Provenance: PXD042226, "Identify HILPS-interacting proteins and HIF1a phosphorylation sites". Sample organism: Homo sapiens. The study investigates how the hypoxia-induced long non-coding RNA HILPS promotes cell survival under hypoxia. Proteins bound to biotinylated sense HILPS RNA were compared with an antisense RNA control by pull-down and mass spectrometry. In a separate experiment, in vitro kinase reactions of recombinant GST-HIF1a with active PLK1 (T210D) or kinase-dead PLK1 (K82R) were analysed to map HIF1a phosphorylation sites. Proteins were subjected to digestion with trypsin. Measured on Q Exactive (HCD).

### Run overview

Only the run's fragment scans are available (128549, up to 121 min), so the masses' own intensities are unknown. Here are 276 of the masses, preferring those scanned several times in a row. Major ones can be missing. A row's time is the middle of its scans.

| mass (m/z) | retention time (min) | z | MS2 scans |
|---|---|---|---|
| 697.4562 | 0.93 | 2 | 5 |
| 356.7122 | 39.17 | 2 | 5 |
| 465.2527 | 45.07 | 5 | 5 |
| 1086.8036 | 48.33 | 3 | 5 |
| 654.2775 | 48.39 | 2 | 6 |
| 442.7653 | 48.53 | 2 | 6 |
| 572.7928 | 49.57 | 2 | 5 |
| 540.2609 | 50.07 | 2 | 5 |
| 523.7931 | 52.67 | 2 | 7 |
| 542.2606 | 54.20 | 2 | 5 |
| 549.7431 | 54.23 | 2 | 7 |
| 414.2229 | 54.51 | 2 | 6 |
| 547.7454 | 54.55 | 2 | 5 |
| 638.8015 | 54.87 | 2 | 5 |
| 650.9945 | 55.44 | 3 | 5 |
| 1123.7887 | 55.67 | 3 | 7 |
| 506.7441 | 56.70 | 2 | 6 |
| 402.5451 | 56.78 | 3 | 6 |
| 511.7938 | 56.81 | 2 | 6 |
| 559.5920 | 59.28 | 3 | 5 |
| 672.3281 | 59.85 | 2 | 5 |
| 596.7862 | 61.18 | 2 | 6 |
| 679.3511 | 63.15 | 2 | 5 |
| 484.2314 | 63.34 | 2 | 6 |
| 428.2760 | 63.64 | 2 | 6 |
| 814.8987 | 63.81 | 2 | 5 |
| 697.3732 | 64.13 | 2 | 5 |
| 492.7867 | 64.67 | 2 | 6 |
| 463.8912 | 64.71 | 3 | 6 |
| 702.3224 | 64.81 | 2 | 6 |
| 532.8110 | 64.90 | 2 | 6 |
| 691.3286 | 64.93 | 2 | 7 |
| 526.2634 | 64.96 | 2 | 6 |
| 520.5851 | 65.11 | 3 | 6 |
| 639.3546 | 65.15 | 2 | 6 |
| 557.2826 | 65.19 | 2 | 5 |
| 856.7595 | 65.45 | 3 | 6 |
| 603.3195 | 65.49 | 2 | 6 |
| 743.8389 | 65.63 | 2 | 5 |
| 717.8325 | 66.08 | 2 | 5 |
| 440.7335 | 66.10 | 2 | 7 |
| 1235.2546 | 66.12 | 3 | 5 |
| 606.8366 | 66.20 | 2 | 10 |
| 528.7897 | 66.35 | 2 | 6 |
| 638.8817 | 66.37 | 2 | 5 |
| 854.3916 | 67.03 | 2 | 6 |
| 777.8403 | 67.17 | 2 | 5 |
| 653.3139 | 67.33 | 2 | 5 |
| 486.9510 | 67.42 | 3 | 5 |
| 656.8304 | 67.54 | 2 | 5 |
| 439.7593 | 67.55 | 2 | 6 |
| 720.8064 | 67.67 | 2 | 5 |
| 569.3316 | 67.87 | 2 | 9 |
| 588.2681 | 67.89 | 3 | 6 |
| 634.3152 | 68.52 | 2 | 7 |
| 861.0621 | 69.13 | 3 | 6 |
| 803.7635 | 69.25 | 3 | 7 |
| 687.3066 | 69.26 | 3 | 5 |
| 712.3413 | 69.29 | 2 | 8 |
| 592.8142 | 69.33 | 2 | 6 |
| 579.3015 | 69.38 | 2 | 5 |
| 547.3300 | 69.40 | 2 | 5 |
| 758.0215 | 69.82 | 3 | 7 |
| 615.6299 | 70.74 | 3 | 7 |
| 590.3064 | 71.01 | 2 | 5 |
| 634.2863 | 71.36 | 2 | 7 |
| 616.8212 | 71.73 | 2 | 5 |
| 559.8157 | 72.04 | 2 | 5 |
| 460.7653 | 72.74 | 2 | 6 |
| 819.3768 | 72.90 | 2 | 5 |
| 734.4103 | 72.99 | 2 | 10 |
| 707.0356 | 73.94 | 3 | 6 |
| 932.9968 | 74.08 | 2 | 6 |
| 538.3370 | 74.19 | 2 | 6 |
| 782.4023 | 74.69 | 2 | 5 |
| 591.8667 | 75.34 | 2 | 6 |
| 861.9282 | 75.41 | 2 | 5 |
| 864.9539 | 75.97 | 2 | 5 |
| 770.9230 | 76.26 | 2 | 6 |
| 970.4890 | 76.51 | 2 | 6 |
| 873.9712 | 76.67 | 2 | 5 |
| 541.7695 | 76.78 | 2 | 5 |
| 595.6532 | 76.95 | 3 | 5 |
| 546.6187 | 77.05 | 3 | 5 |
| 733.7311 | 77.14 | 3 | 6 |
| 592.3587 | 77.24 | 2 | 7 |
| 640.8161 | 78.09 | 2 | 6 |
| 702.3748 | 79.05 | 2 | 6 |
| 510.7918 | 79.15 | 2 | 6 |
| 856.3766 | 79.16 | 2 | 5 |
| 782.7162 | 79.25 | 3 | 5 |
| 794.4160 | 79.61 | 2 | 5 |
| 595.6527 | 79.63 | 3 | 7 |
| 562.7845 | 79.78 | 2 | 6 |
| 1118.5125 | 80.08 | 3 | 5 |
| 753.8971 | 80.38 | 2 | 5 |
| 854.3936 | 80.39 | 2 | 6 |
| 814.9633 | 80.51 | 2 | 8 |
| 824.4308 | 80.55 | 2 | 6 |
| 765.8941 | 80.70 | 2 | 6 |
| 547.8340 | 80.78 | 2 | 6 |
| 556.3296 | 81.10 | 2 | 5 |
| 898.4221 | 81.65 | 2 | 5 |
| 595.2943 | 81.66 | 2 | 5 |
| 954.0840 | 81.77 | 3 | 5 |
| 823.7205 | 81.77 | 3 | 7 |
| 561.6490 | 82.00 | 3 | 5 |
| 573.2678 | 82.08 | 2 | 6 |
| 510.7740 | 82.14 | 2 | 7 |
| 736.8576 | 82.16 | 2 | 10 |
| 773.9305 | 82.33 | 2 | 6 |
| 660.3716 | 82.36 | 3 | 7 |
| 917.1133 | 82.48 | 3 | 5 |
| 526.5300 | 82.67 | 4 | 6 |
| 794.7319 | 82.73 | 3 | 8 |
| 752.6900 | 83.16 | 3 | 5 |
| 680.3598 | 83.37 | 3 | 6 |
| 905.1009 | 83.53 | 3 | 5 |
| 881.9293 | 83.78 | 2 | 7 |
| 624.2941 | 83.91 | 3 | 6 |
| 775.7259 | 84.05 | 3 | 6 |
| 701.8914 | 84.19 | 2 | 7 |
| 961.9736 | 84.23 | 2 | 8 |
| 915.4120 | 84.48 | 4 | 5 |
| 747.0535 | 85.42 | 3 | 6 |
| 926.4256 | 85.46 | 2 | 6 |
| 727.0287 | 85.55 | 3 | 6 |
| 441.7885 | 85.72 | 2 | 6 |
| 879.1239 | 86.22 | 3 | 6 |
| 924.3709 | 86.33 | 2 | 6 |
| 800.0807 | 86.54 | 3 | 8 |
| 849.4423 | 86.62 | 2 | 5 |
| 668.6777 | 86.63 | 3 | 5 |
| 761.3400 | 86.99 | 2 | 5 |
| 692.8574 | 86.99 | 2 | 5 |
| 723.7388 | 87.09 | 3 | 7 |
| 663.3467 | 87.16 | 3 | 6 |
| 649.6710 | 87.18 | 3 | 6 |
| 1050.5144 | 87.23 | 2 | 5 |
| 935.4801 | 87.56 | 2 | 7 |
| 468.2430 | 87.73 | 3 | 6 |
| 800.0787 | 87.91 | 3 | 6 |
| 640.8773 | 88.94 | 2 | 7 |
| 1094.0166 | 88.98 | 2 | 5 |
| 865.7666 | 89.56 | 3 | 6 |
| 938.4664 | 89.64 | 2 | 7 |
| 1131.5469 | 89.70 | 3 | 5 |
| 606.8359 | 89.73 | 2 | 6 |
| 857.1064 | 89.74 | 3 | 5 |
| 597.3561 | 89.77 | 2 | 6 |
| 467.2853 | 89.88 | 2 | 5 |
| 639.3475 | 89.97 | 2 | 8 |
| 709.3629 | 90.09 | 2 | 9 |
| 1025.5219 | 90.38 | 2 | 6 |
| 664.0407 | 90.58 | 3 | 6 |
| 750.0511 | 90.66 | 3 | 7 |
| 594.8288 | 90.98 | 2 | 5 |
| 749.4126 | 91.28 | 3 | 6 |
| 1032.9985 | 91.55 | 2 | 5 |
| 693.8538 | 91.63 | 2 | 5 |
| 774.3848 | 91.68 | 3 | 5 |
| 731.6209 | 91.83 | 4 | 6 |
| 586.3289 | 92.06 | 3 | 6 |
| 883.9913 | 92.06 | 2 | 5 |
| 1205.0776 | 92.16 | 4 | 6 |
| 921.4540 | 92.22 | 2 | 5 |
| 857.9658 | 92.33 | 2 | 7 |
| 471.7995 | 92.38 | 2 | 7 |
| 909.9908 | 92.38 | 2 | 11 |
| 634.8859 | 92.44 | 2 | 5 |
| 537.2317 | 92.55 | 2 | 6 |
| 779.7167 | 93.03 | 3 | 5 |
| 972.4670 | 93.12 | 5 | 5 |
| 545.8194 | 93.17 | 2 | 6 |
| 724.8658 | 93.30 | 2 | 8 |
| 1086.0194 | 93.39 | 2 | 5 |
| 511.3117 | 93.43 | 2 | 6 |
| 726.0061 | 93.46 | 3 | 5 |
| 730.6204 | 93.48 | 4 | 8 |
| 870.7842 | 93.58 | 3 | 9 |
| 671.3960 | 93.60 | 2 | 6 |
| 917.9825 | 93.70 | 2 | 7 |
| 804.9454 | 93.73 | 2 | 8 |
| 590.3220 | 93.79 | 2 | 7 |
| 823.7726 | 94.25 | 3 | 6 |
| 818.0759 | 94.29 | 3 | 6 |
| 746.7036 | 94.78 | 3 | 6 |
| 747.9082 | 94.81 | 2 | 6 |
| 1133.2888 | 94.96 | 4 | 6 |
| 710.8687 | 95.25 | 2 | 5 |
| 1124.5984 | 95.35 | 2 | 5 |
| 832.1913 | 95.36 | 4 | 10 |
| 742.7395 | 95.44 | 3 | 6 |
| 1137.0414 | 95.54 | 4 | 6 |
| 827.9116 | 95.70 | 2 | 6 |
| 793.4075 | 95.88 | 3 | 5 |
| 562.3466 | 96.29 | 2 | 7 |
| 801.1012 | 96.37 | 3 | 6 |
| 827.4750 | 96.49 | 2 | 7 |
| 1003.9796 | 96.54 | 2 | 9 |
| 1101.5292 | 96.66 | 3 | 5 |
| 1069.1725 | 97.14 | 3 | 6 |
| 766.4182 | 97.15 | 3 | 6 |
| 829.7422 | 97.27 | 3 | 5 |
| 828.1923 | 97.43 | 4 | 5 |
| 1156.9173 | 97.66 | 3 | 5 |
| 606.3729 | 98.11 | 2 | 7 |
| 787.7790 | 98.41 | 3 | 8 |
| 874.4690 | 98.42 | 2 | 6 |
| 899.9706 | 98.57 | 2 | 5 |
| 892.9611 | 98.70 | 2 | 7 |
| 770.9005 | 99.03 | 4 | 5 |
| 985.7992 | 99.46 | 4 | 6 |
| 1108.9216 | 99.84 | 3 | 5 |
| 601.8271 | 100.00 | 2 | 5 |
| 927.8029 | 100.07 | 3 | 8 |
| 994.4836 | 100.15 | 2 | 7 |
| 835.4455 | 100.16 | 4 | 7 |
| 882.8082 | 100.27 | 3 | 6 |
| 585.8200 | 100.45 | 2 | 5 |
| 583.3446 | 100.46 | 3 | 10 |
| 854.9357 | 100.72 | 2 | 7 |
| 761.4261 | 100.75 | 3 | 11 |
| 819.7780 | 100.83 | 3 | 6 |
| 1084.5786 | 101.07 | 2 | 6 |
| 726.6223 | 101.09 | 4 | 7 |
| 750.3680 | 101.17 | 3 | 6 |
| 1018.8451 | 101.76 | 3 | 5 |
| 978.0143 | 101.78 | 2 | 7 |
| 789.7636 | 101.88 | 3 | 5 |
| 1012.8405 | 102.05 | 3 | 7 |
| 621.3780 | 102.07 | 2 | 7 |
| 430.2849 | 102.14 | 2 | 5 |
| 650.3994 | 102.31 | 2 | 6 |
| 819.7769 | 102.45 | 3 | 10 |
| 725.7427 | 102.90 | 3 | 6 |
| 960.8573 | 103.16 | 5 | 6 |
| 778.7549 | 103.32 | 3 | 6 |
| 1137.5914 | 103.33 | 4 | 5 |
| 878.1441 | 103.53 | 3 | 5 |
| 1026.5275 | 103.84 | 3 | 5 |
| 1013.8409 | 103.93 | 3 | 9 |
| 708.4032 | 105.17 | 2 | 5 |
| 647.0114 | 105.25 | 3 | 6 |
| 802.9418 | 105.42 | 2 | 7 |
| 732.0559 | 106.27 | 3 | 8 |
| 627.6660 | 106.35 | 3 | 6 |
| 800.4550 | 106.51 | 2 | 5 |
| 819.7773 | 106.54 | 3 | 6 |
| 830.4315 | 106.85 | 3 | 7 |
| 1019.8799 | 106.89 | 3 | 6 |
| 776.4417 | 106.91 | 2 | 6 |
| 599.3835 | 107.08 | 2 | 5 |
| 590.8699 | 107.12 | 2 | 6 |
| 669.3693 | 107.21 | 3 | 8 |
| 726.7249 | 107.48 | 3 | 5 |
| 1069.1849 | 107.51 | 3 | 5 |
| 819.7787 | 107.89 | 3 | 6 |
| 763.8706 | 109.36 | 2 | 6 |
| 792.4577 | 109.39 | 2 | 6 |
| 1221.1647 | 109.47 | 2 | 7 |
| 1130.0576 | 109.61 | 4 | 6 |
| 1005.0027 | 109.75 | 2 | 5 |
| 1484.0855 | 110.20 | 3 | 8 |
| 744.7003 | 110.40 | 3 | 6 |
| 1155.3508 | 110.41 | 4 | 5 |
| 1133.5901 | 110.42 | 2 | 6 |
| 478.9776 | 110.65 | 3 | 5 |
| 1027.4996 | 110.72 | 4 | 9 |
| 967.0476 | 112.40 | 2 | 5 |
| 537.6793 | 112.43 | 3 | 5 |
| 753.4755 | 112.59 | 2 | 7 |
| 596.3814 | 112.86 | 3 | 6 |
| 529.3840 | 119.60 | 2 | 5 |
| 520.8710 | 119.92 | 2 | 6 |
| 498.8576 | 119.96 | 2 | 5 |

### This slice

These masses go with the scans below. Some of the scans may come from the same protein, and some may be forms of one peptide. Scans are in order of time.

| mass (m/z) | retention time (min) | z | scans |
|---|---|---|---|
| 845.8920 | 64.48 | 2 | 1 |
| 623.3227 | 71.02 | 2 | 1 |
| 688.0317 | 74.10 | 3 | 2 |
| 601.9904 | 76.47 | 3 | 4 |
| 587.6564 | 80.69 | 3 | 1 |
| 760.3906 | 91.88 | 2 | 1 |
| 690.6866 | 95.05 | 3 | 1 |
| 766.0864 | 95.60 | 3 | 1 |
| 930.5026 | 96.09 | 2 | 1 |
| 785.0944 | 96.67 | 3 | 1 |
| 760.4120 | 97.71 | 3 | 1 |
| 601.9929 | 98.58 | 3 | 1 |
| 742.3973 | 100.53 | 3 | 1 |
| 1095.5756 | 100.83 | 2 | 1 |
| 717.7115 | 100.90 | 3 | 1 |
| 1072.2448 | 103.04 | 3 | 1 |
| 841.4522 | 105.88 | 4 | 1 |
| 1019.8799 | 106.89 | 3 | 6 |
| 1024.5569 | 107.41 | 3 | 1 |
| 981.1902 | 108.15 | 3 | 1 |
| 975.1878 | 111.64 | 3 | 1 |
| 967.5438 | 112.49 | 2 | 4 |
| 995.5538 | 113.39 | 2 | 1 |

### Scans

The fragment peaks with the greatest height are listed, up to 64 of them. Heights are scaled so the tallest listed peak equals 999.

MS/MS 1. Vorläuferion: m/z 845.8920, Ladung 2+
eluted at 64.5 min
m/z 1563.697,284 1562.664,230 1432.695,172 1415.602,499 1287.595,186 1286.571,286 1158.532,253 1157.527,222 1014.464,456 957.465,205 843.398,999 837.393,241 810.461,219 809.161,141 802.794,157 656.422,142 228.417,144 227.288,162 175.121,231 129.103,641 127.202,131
Peptide matches:
1. KFEEE[Methyl]GNPYYSSAR | fairly confident, 85%
From: Methylcrotonoyl-CoA carboxylase beta chain, mitochondrial (MCCC2, Q9HCC0)
What each peak is: 175.12: y1; 843.40: y7; 1014.46: y9; 1157.53: y10; 1158.53: y10 isotope; 1286.57: y11; 1415.60: y12; 1562.66: y13

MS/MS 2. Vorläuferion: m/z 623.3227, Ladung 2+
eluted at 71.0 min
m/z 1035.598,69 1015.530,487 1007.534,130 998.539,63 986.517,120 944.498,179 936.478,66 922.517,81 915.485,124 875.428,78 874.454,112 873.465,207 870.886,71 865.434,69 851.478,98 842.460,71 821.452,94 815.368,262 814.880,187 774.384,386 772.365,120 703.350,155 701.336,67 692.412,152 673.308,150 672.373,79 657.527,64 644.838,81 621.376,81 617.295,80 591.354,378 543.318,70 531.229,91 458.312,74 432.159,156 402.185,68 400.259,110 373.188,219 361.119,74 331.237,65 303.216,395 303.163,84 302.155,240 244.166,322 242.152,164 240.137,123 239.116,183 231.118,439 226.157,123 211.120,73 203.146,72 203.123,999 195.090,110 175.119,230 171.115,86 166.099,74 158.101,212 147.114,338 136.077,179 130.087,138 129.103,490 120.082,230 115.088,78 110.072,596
Peptide matches:
1. MVAAVAC[Carbamidomethyl]AQ[Deamidated]VPK | fairly confident, 95%
From: Methylcrotonoyl-CoA carboxylase beta chain, mitochondrial (MCCC2, Q9HCC0)
What each peak is: 129.10: y1-18; 130.09: y1-17; 147.11: y1; 203.12: a2; 226.16: y2-18; 231.12: b2; 242.15: int. VAA; 244.17: y2; 302.16: b3; 361.12: int. C[Carbamidomethyl]AQ[Deamidated]; 402.19: int. AVAC[Carbamidomethyl]; 432.16: int. AC[Carbamidomethyl]AQ[Deamidated]; 543.32: y5; 703.35: y6; 774.38: y7; 873.47: y8; 944.50: y9; 1015.53: y10

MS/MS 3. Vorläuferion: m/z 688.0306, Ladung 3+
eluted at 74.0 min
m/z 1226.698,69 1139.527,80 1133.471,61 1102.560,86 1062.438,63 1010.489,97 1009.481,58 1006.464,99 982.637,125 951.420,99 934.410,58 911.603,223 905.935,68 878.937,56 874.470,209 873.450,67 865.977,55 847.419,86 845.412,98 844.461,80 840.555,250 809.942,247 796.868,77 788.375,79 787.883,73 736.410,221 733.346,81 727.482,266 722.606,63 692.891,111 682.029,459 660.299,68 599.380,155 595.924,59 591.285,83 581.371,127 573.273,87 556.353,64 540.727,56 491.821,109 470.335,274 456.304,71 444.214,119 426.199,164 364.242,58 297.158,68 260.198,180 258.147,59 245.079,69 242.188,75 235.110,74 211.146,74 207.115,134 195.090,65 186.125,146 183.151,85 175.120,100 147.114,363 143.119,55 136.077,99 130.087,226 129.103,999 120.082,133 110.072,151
Peptide matches:
1. EGKQ[Deamidated]FSSADEAALKEPIIK | confident, 99%
From: Methylcrotonoyl-CoA carboxylase beta chain, mitochondrial (MCCC2, Q9HCC0)
What each peak is: 120.08: immonium F; 129.10: y1-18; 130.09: y1-17; 147.11: y1; 183.15: int. PI-28; 186.13: int. GK; 207.12: int. FS-28; 211.15: int. PI; 235.11: int. FS; 242.19: y2-18; 245.08: int. DE; 258.15: int. KQ[Deamidated]; 260.20: y2; 297.16: b3-18; 364.24: y6^2; 426.20: b4-18; 444.21: b4; 456.30: y8^2; 470.34: y4; 491.82: y9^2; 540.73: b10^2; 556.35: y10^2; 573.27: b5-18; 581.37: y5-18; 591.29: b5; 599.38: y5; 660.30: b6-18; 682.03: prec-18^3; 692.89: y13^2; 727.48: y6; 736.41: y14^2; 787.88: b15-18^2; 788.38: b15-17^2; 796.87: b15^2; 809.94: y15^2; 840.56: y7; 845.41: b16^2; 874.47: y16^2; 911.60: y8; 951.42: b9; 982.64: y9; 1062.44: b10-18; 1133.47: b11-18; 1226.70: y11

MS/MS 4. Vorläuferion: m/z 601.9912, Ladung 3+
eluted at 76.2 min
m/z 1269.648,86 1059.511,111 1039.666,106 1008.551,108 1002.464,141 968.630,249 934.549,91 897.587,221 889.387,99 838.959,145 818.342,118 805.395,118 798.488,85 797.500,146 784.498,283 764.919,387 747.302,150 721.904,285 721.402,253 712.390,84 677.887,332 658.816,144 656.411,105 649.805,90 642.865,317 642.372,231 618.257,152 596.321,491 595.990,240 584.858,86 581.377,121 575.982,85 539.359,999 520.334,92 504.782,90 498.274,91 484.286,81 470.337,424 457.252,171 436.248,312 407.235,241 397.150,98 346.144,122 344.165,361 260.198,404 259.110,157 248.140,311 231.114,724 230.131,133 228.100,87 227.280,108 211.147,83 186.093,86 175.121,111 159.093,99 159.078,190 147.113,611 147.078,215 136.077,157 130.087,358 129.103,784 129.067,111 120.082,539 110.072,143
Against scan 3, this peptide measures about 258.12 Da lighter. Shared peaks include scan 3's y1, y2 and y4.
Peptide matches:
1. QFSSADEAALKE[Carbamidomethyl]PIIK | tentative, 50%
2. QFSSADEAALK[Carbamidomethyl]EPIIK | doubtful, 25%
From: Methylcrotonoyl-CoA carboxylase beta chain, mitochondrial (MCCC2, Q9HCC0), if the peptide is right
What each peak is, taking the likeliest candidate: 120.08: immonium F; 129.10: y1-18; 130.09: y1-17; 147.11: y1; 159.08: int. SA; 211.15: int. PI; 248.14: a2; 259.11: b2-17; 260.20: y2; 346.14: b3-17; 470.34: y4; 520.33: y9^2; 584.86: y10^2; 595.99: prec-18^3; 596.32: prec-17^3; 618.26: b6-18; 642.37: y11^2; 658.82: b12-18^2; 677.89: y12^2; 712.39: y13-18^2; 721.40: y13^2; 721.90: y13^2 isotope; 747.30: b7-18; 764.92: y14^2; 784.50: y6; 818.34: b8-18; 897.59: y7; 968.63: y8; 1002.46: b10-18; 1039.67: y9

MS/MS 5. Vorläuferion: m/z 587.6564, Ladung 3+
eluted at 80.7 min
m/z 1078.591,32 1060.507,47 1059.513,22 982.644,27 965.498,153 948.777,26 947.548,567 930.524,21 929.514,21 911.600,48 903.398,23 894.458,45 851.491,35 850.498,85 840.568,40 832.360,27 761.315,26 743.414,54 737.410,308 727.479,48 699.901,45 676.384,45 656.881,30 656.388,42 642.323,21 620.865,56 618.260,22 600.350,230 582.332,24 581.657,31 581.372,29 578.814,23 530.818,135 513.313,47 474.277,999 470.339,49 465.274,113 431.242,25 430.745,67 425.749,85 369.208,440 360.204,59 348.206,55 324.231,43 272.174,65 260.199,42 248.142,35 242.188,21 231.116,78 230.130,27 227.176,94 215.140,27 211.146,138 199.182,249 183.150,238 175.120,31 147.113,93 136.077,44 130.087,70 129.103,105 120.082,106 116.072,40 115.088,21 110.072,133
Peptide matches: no reliable match

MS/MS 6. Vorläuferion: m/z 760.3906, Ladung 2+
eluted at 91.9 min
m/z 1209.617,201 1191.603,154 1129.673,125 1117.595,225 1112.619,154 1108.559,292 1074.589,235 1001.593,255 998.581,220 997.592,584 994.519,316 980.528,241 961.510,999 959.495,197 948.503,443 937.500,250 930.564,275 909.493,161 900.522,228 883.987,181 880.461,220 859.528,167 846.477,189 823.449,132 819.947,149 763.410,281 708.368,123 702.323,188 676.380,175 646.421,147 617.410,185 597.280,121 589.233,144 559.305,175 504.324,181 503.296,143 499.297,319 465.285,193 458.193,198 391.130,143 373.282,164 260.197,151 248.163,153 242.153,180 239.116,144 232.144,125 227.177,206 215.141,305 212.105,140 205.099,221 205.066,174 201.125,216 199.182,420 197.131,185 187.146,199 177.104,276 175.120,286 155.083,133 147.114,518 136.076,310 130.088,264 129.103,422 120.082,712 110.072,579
Peptide matches:
1. M[Oxidation]GGEQAANVLATITK | fairly confident, 90%
From: Methylcrotonoyl-CoA carboxylase beta chain, mitochondrial (MCCC2, Q9HCC0)
What each peak is: 129.10: y1-18; 130.09: y1-17; 147.11: y1; 205.07: b2; 248.16: y2; 391.13: b4; 646.42: y6; 859.53: y8; 930.56: y9; 1001.59: y10; 1112.62: y11-17; 1129.67: y11

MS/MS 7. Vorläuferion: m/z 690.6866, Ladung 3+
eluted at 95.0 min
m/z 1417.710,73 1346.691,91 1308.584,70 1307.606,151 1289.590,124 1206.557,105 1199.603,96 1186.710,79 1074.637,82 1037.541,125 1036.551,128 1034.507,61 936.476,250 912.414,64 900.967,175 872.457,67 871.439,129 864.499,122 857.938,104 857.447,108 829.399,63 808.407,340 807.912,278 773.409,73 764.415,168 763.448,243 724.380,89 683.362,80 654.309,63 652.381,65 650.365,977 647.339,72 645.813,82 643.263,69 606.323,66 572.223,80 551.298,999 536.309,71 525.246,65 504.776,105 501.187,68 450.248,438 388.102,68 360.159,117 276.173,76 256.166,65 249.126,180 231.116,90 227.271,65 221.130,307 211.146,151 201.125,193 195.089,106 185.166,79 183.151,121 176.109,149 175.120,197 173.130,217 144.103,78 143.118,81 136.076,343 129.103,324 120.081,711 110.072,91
Peptide matches:
1. FTEFKAFYGDTLVTGFAR | confident, 99%
From: Methylcrotonoyl-CoA carboxylase beta chain, mitochondrial (MCCC2, Q9HCC0)
What each peak is: 120.08: immonium F; 136.08: immonium Y; 173.13: int. VT-28; 175.12: y1; 201.13: int. VT; 221.13: a2; 231.12: b2-18; 249.13: b2; 276.17: int. FK; 360.16: b3-18; 450.25: y4; 525.25: b4; 551.30: y5; 650.37: y6; 654.31: b11^2; 724.38: b6; 763.45: y7; 764.42: y14-18^2; 773.41: y14^2; 864.50: y8; 871.44: b7; 1034.51: b8; 1036.55: y10; 1199.60: y11; 1206.56: b10; 1289.59: b11-18; 1307.61: b11; 1346.69: y12; 1417.71: y13

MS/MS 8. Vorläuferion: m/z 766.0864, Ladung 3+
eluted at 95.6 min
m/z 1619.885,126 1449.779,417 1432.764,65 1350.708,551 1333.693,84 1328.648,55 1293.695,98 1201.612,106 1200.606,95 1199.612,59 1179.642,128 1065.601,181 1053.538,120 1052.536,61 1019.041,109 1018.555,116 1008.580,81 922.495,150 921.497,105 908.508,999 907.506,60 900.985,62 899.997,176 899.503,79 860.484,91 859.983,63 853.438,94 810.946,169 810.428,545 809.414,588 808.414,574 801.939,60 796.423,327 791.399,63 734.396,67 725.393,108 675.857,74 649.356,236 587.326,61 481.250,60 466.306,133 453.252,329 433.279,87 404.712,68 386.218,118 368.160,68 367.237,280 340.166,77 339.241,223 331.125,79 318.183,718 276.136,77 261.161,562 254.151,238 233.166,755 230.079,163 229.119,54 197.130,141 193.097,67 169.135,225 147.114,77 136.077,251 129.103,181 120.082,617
Peptide matches:
1. IFGYPVGIVGNNGVLFSESAKK | confident, 99%
From: Methylcrotonoyl-CoA carboxylase beta chain, mitochondrial (MCCC2, Q9HCC0)
What each peak is: 120.08: immonium F; 129.10: y1-18; 136.08: immonium Y; 147.11: y1; 169.14: int. PV-28; 197.13: int. PV; 233.17: a2; 254.15: int. PVG; 261.16: b2; 318.18: b3; 367.24: int. PVGI; 368.16: int. FGY; 433.28: y4; 453.25: a4; 466.31: int. PVGIV; 481.25: b4; 649.36: y6; 675.86: y13^2; 725.39: y14^2; 734.40: b7; 796.42: y7; 801.94: y16-17^2; 859.98: y17^2; 860.48: y17^2 isotope; 899.50: y18-18^2; 900.00: y18-17^2; 908.51: y18^2; 1008.58: y9; 1018.56: y20^2; 1065.60: y10; 1179.64: y11; 1293.70: y12; 1333.69: y13-17; 1350.71: y13; 1432.76: y14-17; 1449.78: y14; 1619.89: y16
Further peaks fit a co-eluting peptide: DNTC[Carbamidomethyl]VVEFQFMLPTSHPNR/3 at m/z 764.69, with 230.08: b2; 331.13: b3; 386.22: y3; 808.41: y7; 921.50: y8; 1052.54: y9; 1199.61: y10

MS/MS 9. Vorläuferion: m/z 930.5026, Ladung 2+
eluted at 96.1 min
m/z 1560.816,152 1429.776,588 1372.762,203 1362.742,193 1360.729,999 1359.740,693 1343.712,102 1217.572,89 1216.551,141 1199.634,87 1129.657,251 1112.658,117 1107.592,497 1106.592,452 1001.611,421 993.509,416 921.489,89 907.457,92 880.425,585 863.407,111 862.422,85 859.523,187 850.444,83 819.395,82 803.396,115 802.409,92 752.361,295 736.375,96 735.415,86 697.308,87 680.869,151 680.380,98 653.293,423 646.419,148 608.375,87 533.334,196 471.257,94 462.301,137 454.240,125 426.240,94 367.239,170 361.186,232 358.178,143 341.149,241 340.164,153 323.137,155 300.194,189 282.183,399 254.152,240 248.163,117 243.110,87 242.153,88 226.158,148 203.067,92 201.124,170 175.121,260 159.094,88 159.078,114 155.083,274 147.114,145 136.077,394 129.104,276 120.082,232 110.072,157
Against scan 6, this peptide measures about 340.22 Da heavier. Shared peaks include scan 6's y1, y2, y6, y8, y10 and y11.
Peptide matches:
1. ISVMGGE[Carbamidomethyl]QAANVLATITK | leaning, 75%
From: Methylcrotonoyl-CoA carboxylase beta chain, mitochondrial (MCCC2, Q9HCC0), if the peptide is right
What each peak is: 129.10: y1-18; 147.11: y1; 201.12: b2; 248.16: y2; 282.18: b3-18; 300.19: b3; 462.30: y4; 533.33: y5; 646.42: y6; 859.52: y8; 1001.61: y10; 1129.66: y11; 1372.76: y13; 1429.78: y14; 1560.82: y15

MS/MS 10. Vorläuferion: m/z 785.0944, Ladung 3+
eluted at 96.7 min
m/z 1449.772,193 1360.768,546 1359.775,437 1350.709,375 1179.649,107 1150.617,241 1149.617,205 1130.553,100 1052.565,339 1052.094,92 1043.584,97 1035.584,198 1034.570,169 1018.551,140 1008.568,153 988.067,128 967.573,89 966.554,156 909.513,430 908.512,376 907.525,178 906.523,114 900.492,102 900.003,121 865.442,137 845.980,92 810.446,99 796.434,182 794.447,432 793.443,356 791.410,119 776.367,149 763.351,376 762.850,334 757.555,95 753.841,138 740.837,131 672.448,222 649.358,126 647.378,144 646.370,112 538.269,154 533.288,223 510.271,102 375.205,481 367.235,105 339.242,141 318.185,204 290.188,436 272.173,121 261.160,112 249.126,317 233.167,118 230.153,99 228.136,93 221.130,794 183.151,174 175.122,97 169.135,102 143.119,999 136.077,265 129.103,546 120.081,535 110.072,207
Compared with scan 8, the neutral mass is about 57.02 Da heavier. Recurring here: scan 8's y6, y7, y9, y11, y13, y14, y18^2 and y20^2. Shifted by that mass: scan 8's b2 to 318.19, b3 to 375.21, b4 to 538.27, b7 to 791.41.
Peptide matches:
1. [Carbamidomethyl]-IFGYPVGIVGNNGVLFSESAKK | leaning, 70%
From: Methylcrotonoyl-CoA carboxylase beta chain, mitochondrial (MCCC2, Q9HCC0), if the peptide is right
What each peak is: 120.08: immonium F; 129.10: y1-18; 136.08: immonium Y; 143.12: a1; 290.19: a2; 318.19: b2; 367.24: int. PVGI; 375.21: b3; 510.27: a4; 538.27: b4; 649.36: y6; 791.41: b7; 796.43: y7; 810.45: y16^2; 900.00: y18-17^2; 908.51: y18^2; 909.51: y8; 1008.57: y9; 1018.55: y20^2; 1179.65: y11; 1350.71: y13; 1449.77: y14

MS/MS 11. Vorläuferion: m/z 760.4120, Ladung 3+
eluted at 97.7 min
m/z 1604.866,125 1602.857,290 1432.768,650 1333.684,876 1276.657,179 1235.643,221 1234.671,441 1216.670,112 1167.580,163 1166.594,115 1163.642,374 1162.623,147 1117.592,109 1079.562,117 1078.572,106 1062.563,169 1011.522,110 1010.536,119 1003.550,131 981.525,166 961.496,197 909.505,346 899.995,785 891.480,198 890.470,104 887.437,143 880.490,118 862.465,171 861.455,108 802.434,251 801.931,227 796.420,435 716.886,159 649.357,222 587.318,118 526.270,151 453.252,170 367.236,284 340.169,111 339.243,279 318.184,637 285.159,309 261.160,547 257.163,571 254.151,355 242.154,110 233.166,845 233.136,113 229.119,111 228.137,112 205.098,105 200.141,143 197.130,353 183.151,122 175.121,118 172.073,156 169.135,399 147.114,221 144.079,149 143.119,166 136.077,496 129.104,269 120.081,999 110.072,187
Peptide matches:
1. IFGYPVGIVGNN[Ammonia-loss]GVLFSESAKK | tentative, 50%
2. IFGYPVGIVGN[Ammonia-loss]NGVLFSESAKK | doubtful, 25%
From: Methylcrotonoyl-CoA carboxylase beta chain, mitochondrial (MCCC2, Q9HCC0), if the peptide is right
What each peak is, taking the likeliest candidate: 120.08: immonium F; 129.10: y1-18; 136.08: immonium Y; 144.08: int. GN-28; 147.11: y1; 169.14: int. PV-28; 172.07: int. GN; 197.13: int. PV; 200.14: int. AK; 205.10: int. FG; 233.17: a2; 254.15: int. PVG; 261.16: b2; 318.18: b3; 367.24: int. PVGI; 649.36: y6; 716.89: y14^2; 796.42: y7; 801.93: y16^2; 802.43: y16^2 isotope; 891.48: y18-17^2; 900.00: y18^2; 909.51: y8; 981.53: y19^2; 1003.55: b10; 1117.59: b11; 1162.62: y11; 1276.66: y12; 1333.68: y13; 1432.77: y14; 1602.86: y16

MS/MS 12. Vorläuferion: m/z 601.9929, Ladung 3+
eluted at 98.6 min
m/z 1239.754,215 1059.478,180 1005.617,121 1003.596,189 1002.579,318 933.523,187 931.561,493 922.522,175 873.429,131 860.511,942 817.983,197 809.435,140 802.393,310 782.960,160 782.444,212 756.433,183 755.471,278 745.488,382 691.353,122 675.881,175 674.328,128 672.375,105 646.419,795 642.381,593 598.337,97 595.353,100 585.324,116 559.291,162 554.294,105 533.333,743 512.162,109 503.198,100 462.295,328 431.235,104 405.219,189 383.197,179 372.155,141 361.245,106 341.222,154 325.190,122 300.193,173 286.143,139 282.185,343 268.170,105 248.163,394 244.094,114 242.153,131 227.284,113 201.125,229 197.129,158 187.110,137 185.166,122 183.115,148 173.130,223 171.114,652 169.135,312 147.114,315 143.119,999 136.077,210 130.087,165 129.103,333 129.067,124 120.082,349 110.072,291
Relative to scan 6, the neutral mass is about 284.19 Da heavier. Shared peaks include scan 6's y1, y2 and y6.
Peptide matches:
1. ISVMGGEQAAN[Deamidated]VLATITK | confident, 99%
From: Methylcrotonoyl-CoA carboxylase beta chain, mitochondrial (MCCC2, Q9HCC0)
What each peak is: 129.10: y1-18; 130.09: y1-17; 147.11: y1; 173.13: a2; 183.12: b2-18; 187.11: int. SV; 201.13: b2; 244.09: int. GGE; 248.16: y2; 282.19: b3-18; 286.14: int. AN[Deamidated]V; 300.19: b3; 361.25: y3; 372.16: int. GGEQ; 431.24: b4; 462.30: y4; 533.33: y5; 646.42: y6; 674.33: b7; 745.49: y7; 802.39: b8; 860.51: y8; 873.43: b9; 931.56: y9; 1002.58: y10; 1059.48: b11

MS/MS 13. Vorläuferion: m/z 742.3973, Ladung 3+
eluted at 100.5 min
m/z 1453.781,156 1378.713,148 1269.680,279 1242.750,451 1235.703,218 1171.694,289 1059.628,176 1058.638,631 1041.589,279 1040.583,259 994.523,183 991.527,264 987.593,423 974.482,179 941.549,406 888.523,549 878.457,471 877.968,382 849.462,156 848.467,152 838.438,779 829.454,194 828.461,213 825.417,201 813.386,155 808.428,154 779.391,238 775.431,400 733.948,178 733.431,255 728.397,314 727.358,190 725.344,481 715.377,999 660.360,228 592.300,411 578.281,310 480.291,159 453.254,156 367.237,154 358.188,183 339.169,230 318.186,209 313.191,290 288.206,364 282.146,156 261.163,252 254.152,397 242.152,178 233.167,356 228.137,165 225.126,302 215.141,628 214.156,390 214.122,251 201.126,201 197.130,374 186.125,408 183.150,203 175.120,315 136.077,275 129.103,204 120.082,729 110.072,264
Peptide matches:
1. IFGYPVGIVGNNGVLFSE[Carbamidomethyl]SAK | doubtful, 35%
From: Methylcrotonoyl-CoA carboxylase beta chain, mitochondrial (MCCC2, Q9HCC0), if the peptide is right
What each peak is: 120.08: immonium F; 129.10: y1-18; 136.08: immonium Y; 201.13: y2-17; 233.17: a2; 254.15: int. PVG; 261.16: b2; 318.19: b3; 367.24: int. PVGI; 578.28: y5; 725.34: y6; 829.45: b8-18; 838.44: y7; 974.48: y19-17^2; 994.52: y9; 1378.71: y13

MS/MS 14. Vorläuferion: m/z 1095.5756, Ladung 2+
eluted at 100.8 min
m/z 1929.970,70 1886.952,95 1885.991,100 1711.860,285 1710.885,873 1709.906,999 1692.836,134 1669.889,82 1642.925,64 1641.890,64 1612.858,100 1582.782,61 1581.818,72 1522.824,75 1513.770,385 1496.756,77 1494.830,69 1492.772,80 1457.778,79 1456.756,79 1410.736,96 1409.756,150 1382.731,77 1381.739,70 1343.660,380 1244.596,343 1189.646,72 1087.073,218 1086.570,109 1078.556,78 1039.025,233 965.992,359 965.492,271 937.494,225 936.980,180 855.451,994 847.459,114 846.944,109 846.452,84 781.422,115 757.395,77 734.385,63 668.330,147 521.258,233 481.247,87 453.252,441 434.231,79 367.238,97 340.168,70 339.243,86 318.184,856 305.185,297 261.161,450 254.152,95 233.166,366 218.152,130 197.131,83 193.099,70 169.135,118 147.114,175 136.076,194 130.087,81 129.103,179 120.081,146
Peptide matches: unknown

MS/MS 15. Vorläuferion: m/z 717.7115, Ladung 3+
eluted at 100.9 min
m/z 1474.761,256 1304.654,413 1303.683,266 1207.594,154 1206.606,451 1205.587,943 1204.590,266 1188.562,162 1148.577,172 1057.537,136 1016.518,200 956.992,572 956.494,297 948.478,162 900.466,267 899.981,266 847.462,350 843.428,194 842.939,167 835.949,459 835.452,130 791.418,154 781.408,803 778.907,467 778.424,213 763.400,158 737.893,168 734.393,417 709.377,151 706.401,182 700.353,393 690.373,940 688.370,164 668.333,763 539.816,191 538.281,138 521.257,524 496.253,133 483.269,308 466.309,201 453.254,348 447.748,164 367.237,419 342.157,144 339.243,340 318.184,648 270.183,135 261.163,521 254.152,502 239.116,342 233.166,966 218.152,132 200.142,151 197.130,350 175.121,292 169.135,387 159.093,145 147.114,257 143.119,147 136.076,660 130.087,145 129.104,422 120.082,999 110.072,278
Peptide matches:
1. IFGYPVGIVGNN[Ammonia-loss]GVLFSESAK | tentative, 45%
2. IFGYPVGIVGN[Ammonia-loss]NGVLFSESAK | doubtful, 25%
From: Methylcrotonoyl-CoA carboxylase beta chain, mitochondrial (MCCC2, Q9HCC0), if the peptide is right
What each peak is, taking the likeliest candidate: 120.08: immonium F; 129.10: y1-18; 130.09: y1-17; 136.08: immonium Y; 147.11: y1; 169.14: int. PV-28; 197.13: int. PV; 200.14: y2-18; 218.15: y2; 233.17: a2; 254.15: int. PVG; 261.16: b2; 270.18: int. VGI; 318.18: b3; 367.24: int. PVGI; 466.31: int. PVGIV; 521.26: y5; 668.33: y6; 706.40: a7; 709.38: y14^2; 734.39: b7; 737.89: y15^2; 763.40: y7-18; 778.42: y16-18^2; 778.91: y16-17^2; 781.41: y7; 835.95: y17^2; 1016.52: y10-18; 1148.58: y11; 1188.56: y12-17; 1205.59: y12; 1304.65: y13; 1474.76: y15

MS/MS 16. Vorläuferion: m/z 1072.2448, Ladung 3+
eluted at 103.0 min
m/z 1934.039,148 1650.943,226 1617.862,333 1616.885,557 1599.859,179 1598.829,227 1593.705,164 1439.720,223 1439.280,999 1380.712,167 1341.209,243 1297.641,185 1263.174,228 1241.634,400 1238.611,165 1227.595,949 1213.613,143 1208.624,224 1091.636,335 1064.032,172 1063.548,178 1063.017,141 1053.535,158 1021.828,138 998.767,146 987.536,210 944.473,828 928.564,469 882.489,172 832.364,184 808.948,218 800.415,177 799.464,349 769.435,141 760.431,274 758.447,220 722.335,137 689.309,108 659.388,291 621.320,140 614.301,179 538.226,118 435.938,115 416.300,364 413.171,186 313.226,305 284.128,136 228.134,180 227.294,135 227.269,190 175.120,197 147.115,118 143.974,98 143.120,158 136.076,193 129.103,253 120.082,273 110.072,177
Peptide matches:
1. KLDVTIEPSEEPLFPADELYGIVGAN[Deamidated]LKR | fairly confident, 90%
From: Methylcrotonoyl-CoA carboxylase beta chain, mitochondrial (MCCC2, Q9HCC0)
What each peak is: 120.08: immonium F; 136.08: immonium Y; 175.12: y1; 228.13: int. VGA; 284.13: int. PAD; 413.17: int. PADE; 416.30: y3; 621.32: b11^2; 659.39: y6; 758.45: y7; 799.46: b7; 800.42: y15-17^2; 808.95: y15^2; 882.49: y16^2; 928.56: y9; 987.54: y18^2; 1053.54: b19-18^2; 1091.64: y10; 1208.62: y22^2; 1241.63: b11; 1598.83: b14; 1599.86: y15-17; 1616.89: y15

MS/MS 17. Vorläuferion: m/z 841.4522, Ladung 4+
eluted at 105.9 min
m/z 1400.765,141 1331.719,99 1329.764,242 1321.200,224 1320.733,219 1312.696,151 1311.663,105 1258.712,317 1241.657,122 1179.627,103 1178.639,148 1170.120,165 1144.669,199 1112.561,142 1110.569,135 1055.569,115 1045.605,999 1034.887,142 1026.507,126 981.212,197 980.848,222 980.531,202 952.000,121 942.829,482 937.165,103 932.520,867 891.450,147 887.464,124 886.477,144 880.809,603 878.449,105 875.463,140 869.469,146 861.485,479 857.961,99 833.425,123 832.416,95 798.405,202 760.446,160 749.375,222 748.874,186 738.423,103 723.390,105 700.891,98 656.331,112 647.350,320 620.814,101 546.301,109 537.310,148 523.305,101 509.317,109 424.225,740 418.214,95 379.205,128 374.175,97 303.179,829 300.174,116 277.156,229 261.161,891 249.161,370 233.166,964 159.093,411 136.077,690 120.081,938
Peptide matches:
1. FLYIWPNARISVMGGEQAANVLATITKDQR | confident, 99%
From: Methylcrotonoyl-CoA carboxylase beta chain, mitochondrial (MCCC2, Q9HCC0)
What each peak is: 120.08: immonium F; 136.08: immonium Y; 159.09: immonium W; 233.17: a2; 249.16: int. LY-28; 261.16: b2; 277.16: int. LY; 300.17: int. IW; 303.18: y2; 424.23: b3; 509.32: a4; 523.31: y9^2; 537.31: b4; 546.30: y4; 647.35: y5; 700.89: y13^2; 723.39: b5; 760.45: y6; 857.96: y16^2; 861.49: y7; 880.81: y25^3; 886.48: y17^2; 932.52: y8; 942.83: y26^3; 952.00: y18^2; 980.53: y27^3; 1034.89: y28^3; 1045.61: y9; 1144.67: y10; 1179.63: y22^2; 1258.71: y11; 1329.76: y12; 1400.77: y13

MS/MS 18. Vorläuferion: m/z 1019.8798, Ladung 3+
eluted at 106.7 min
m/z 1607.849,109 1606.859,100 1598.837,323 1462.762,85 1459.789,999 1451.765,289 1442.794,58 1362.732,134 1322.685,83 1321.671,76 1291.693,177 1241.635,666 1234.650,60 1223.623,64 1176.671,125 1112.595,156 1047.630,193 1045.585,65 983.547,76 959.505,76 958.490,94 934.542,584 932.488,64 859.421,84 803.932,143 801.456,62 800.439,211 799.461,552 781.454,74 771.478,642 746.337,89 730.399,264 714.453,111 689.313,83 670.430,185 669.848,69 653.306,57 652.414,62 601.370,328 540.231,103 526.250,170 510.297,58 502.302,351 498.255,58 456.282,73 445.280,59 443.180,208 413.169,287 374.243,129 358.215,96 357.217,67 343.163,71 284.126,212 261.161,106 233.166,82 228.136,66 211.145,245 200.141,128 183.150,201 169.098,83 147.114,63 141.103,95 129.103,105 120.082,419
Relative to scan 16, the neutral mass is about 157.09 Da lighter. Recurring here: scan 16's b7, b11 and b14. Moved by the same mass, divided by the ion's charge: scan 16's y6 to 502.30 (y5 here), y9 to 771.48 (y8 here), y10 to 934.54 (y9 here), y15 to 1459.79 (y14 here), y15^2 to 730.40 (y14^2 here).
Peptide matches:
1. KLDVTIEPSEEPLFPADELYGIVGANLK | confident, 99%
From: Methylcrotonoyl-CoA carboxylase beta chain, mitochondrial (MCCC2, Q9HCC0)
What each peak is: 120.08: immonium F; 129.10: y1-18; 141.10: int. PA-28; 147.11: y1; 169.10: int. PA; 183.15: int. PL-28; 200.14: int. NL-28; 211.15: int. PL; 228.14: int. NL; 233.17: int. LF-28; 261.16: int. LF; 284.13: int. PAD; 357.22: b3; 358.22: int. PLF; 374.24: y3; 413.17: int. PADE; 443.18: int. EPSE; 445.28: y4; 456.28: b4; 502.30: y5; 540.23: int. PSEEP; 601.37: y6; 652.41: b6-18; 669.85: b12^2; 714.45: y7; 730.40: y14^2; 771.48: y8; 781.45: b7-18; 799.46: b7; 803.93: y15^2; 934.54: y9; 983.55: b9; 1047.63: y10; 1112.60: b10; 1176.67: y11; 1223.62: b11-18; 1241.64: b11; 1291.69: y12; 1321.67: b12-17; 1322.69: b12-17 isotope; 1362.73: y13; 1451.77: b13; 1459.79: y14; 1598.84: b14; 1606.86: y15; 1607.85: y15 isotope

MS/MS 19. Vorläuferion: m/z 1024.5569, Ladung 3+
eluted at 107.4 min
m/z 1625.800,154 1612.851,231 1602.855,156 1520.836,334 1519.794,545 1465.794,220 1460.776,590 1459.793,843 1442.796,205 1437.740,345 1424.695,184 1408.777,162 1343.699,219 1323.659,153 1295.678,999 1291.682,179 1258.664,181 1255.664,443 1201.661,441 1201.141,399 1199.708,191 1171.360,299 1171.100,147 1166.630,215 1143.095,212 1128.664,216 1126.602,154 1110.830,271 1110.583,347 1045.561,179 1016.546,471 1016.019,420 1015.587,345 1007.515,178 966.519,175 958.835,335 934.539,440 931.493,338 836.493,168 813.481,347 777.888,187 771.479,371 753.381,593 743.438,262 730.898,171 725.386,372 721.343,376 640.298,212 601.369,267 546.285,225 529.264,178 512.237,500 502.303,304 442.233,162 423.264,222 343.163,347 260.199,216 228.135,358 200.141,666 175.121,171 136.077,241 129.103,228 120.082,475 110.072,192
Peptide matches:
1. KLDVTIE[Methyl]PSEEPLFPADELYGIVGANLK | doubtful, 25%
2. KLD[Methyl]VTIEPSEEPLFPADELYGIVGANLK | doubtful, 5%
From: Methylcrotonoyl-CoA carboxylase beta chain, mitochondrial (MCCC2, Q9HCC0), if the peptide is right
What each peak is, taking the likeliest candidate: 120.08: immonium F; 129.10: y1-18; 136.08: immonium Y; 228.14: int. VGA; 260.20: y2; 502.30: y5; 601.37: y6; 771.48: y8; 813.48: b7; 934.54: y9; 1126.60: b10; 1171.10: b21-17^2; 1255.66: b11; 1291.68: y12; 1459.79: y14; 1465.79: b13; 1612.85: b14

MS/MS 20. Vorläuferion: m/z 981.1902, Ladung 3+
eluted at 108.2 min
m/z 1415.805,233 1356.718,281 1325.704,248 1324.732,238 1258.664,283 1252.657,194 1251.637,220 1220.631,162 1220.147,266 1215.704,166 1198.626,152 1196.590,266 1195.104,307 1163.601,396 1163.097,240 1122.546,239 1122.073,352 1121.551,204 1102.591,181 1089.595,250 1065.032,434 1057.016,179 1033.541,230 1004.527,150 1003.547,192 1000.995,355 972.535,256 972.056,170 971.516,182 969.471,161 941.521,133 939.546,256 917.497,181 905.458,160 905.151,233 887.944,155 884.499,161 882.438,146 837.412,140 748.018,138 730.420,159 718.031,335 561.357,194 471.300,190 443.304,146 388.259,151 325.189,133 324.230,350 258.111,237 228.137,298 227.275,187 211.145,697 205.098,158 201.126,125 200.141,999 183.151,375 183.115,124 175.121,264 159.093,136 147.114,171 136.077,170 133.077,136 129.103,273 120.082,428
Peptide matches:
1. NIPLLFLQNITGFM[Oxidation]VGREYEAEGIAK with an M+2 precursor | fairly confident, 90%
From: Methylcrotonoyl-CoA carboxylase beta chain, mitochondrial (MCCC2, Q9HCC0)
What each peak is: 120.08: immonium F; 129.10: y1-18; 136.08: immonium Y; 147.11: y1; 200.14: a2; 201.13: y2-17; 228.14: b2; 258.11: int. AEG; 324.23: int. IPL; 325.19: b3; 388.26: y4; 471.30: int. PLLF; 1001.00: y18^2; 1065.03: y19^2; 1195.10: y21^2; 1251.64: y22^2; 1356.72: y24^2

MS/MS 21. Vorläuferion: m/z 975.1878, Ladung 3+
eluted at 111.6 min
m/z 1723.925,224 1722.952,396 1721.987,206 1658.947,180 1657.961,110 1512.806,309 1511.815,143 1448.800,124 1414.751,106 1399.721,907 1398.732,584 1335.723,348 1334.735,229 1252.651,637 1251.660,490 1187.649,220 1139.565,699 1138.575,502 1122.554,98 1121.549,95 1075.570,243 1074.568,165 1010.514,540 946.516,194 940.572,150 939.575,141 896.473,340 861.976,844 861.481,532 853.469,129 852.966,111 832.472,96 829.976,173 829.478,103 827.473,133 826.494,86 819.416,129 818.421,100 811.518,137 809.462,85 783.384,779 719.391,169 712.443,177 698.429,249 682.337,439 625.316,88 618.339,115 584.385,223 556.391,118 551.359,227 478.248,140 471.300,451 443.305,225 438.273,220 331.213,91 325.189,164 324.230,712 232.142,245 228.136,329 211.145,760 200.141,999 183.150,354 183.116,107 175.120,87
Peptide matches:
1. NIPLLFLQNITGFMVGREYEAEGIAK | fairly confident, 90%
From: Methylcrotonoyl-CoA carboxylase beta chain, mitochondrial (MCCC2, Q9HCC0)
What each peak is: 200.14: a2; 228.14: b2; 325.19: b3; 438.27: b4; 551.36: b5; 698.43: b6; 811.52: b7; 939.58: b8; 940.57: b8 isotope

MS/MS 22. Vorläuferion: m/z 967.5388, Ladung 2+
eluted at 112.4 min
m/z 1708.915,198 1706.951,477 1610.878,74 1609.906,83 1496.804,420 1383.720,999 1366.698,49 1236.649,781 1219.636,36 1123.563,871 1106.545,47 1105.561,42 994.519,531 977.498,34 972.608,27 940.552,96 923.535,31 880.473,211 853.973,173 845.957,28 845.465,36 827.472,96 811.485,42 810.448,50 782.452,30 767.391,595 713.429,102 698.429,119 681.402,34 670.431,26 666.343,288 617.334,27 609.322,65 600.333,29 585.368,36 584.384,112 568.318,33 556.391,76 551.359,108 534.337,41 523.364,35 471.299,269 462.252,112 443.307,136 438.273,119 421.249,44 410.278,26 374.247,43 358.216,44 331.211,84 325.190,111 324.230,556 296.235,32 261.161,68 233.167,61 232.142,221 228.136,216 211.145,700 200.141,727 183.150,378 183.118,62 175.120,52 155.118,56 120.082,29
Relative to scan 21, this peptide measures about 989.48 Da lighter. Recurring here: that scan's b2, b3, b4, b5 and b6.
Peptide matches:
1. NIPLLFLQ[Deamidated]NITGFMVGR | confident, 99%
From: Methylcrotonoyl-CoA carboxylase beta chain, mitochondrial (MCCC2, Q9HCC0)
What each peak is: 120.08: immonium F; 175.12: y1; 183.15: int. IP-28; 200.14: a2; 211.15: int. IP; 228.14: b2; 232.14: y2; 233.17: int. LF-28; 261.16: int. LF; 324.23: int. IPL; 325.19: b3; 331.21: y3; 374.25: int. LLF; 410.28: a4; 421.25: b4-17; 438.27: b4; 462.25: y4; 471.30: int. PLLF; 523.36: a5; 534.34: b5-17; 551.36: b5; 584.38: int. PLLFL; 609.32: y5; 666.34: y6; 670.43: a6; 681.40: b6-17; 698.43: b6; 713.43: int. PLLFLQ[Deamidated]; 767.39: y7; 845.47: y15-17^2; 853.97: y15^2; 880.47: y8; 923.54: b8-17; 940.55: b8; 977.50: y9-17; 994.52: y9; 1105.56: y10-18; 1106.55: y10-17; 1123.56: y10; 1236.65: y11; 1366.70: y12-17; 1383.72: y12; 1496.80: y13; 1706.95: y15

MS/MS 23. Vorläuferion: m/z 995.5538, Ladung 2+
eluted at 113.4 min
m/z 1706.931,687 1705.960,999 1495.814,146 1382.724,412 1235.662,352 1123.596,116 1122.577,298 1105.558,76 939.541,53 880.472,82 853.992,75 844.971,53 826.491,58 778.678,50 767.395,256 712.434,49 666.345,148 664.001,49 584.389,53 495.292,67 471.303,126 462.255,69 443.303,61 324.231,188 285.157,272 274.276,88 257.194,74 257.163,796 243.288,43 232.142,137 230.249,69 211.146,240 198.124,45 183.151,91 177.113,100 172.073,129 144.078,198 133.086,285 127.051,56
Against scan 22, this peptide measures about 56.03 Da heavier. Shared peaks include that scan's y2, y4, y6, y7 and y8.
Peptide matches:
1. [Carbamidomethyl]-NIPLLFLQNITGFMVGR | fairly confident, 85%
From: Methylcrotonoyl-CoA carboxylase beta chain, mitochondrial (MCCC2, Q9HCC0)
What each peak is: 144.08: a1; 172.07: b1; 183.15: int. IP-28; 211.15: int. IP; 232.14: y2; 257.16: a2; 285.16: b2; 324.23: int. IPL; 462.26: y4; 495.29: b4; 666.35: y6; 767.40: y7; 844.97: y15-17^2; 880.47: y8; 1105.56: y10-17; 1122.58: y10; 1235.66: y11; 1382.72: y12; 1495.81: y13; 1705.96: y15

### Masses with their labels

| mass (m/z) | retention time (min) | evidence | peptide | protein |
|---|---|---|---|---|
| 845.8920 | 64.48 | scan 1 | KFEEE[Methyl]GNPYYSSAR | MCCC2 |
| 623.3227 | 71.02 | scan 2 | MVAAVAC[Carbamidomethyl]AQ[Deamidated]VPK | MCCC2 |
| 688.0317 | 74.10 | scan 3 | EGKQ[Deamidated]FSSADEAALKEPIIK | MCCC2 |
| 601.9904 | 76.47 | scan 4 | QFSSADEAALKE[Carbamidomethyl]PIIK (uncertain) | MCCC2, if the peptide is right |
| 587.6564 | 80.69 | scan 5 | unassigned | - |
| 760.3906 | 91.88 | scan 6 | M[Oxidation]GGEQAANVLATITK | MCCC2 |
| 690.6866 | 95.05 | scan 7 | FTEFKAFYGDTLVTGFAR | MCCC2 |
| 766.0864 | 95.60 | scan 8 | IFGYPVGIVGNNGVLFSESAKK | MCCC2 |
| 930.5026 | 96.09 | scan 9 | ISVMGGE[Carbamidomethyl]QAANVLATITK (uncertain) | MCCC2, if the peptide is right |
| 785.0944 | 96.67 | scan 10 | [Carbamidomethyl]-IFGYPVGIVGNNGVLFSESAKK (uncertain) | MCCC2, if the peptide is right |
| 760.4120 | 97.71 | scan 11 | IFGYPVGIVGNN[Ammonia-loss]GVLFSESAKK (only a guess) | MCCC2, if the peptide is right |
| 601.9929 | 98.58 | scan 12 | ISVMGGEQAAN[Deamidated]VLATITK | MCCC2 |
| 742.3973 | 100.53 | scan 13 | IFGYPVGIVGNNGVLFSE[Carbamidomethyl]SAK (only a guess) | MCCC2, if the peptide is right |
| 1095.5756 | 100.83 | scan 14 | unassigned | - |
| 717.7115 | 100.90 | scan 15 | IFGYPVGIVGNN[Ammonia-loss]GVLFSESAK (only a guess) | MCCC2, if the peptide is right |
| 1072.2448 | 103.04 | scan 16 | KLDVTIEPSEEPLFPADELYGIVGAN[Deamidated]LKR | MCCC2 |
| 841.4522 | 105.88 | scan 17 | FLYIWPNARISVMGGEQAANVLATITKDQR | MCCC2 |
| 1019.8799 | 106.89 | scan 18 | KLDVTIEPSEEPLFPADELYGIVGANLK | MCCC2 |
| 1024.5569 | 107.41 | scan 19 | KLDVTIE[Methyl]PSEEPLFPADELYGIVGANLK (only a guess) | MCCC2, if the peptide is right |
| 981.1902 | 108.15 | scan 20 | NIPLLFLQNITGFM[Oxidation]VGREYEAEGIAK with an M+2 precursor | MCCC2 |
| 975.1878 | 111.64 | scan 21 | NIPLLFLQNITGFMVGREYEAEGIAK | MCCC2 |
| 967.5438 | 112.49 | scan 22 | NIPLLFLQ[Deamidated]NITGFMVGR | MCCC2 |
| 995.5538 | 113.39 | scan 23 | [Carbamidomethyl]-NIPLLFLQNITGFMVGR | MCCC2 |

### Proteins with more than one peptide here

- Scans 1, 2, 3, 6, 7, 8, 12, 16, 17, 18, 20, 21, 22 and 23: 12 peptides of Methylcrotonoyl-CoA carboxylase beta chain, mitochondrial (MCCC2, Q9HCC0). These scans cover residues 299-327, 344-383, 395-420, 425-436, 461-490 and 493-525 of its 563 residues. Scans 4, 9, 10, 11, 13, 15 and 19 may belong here too.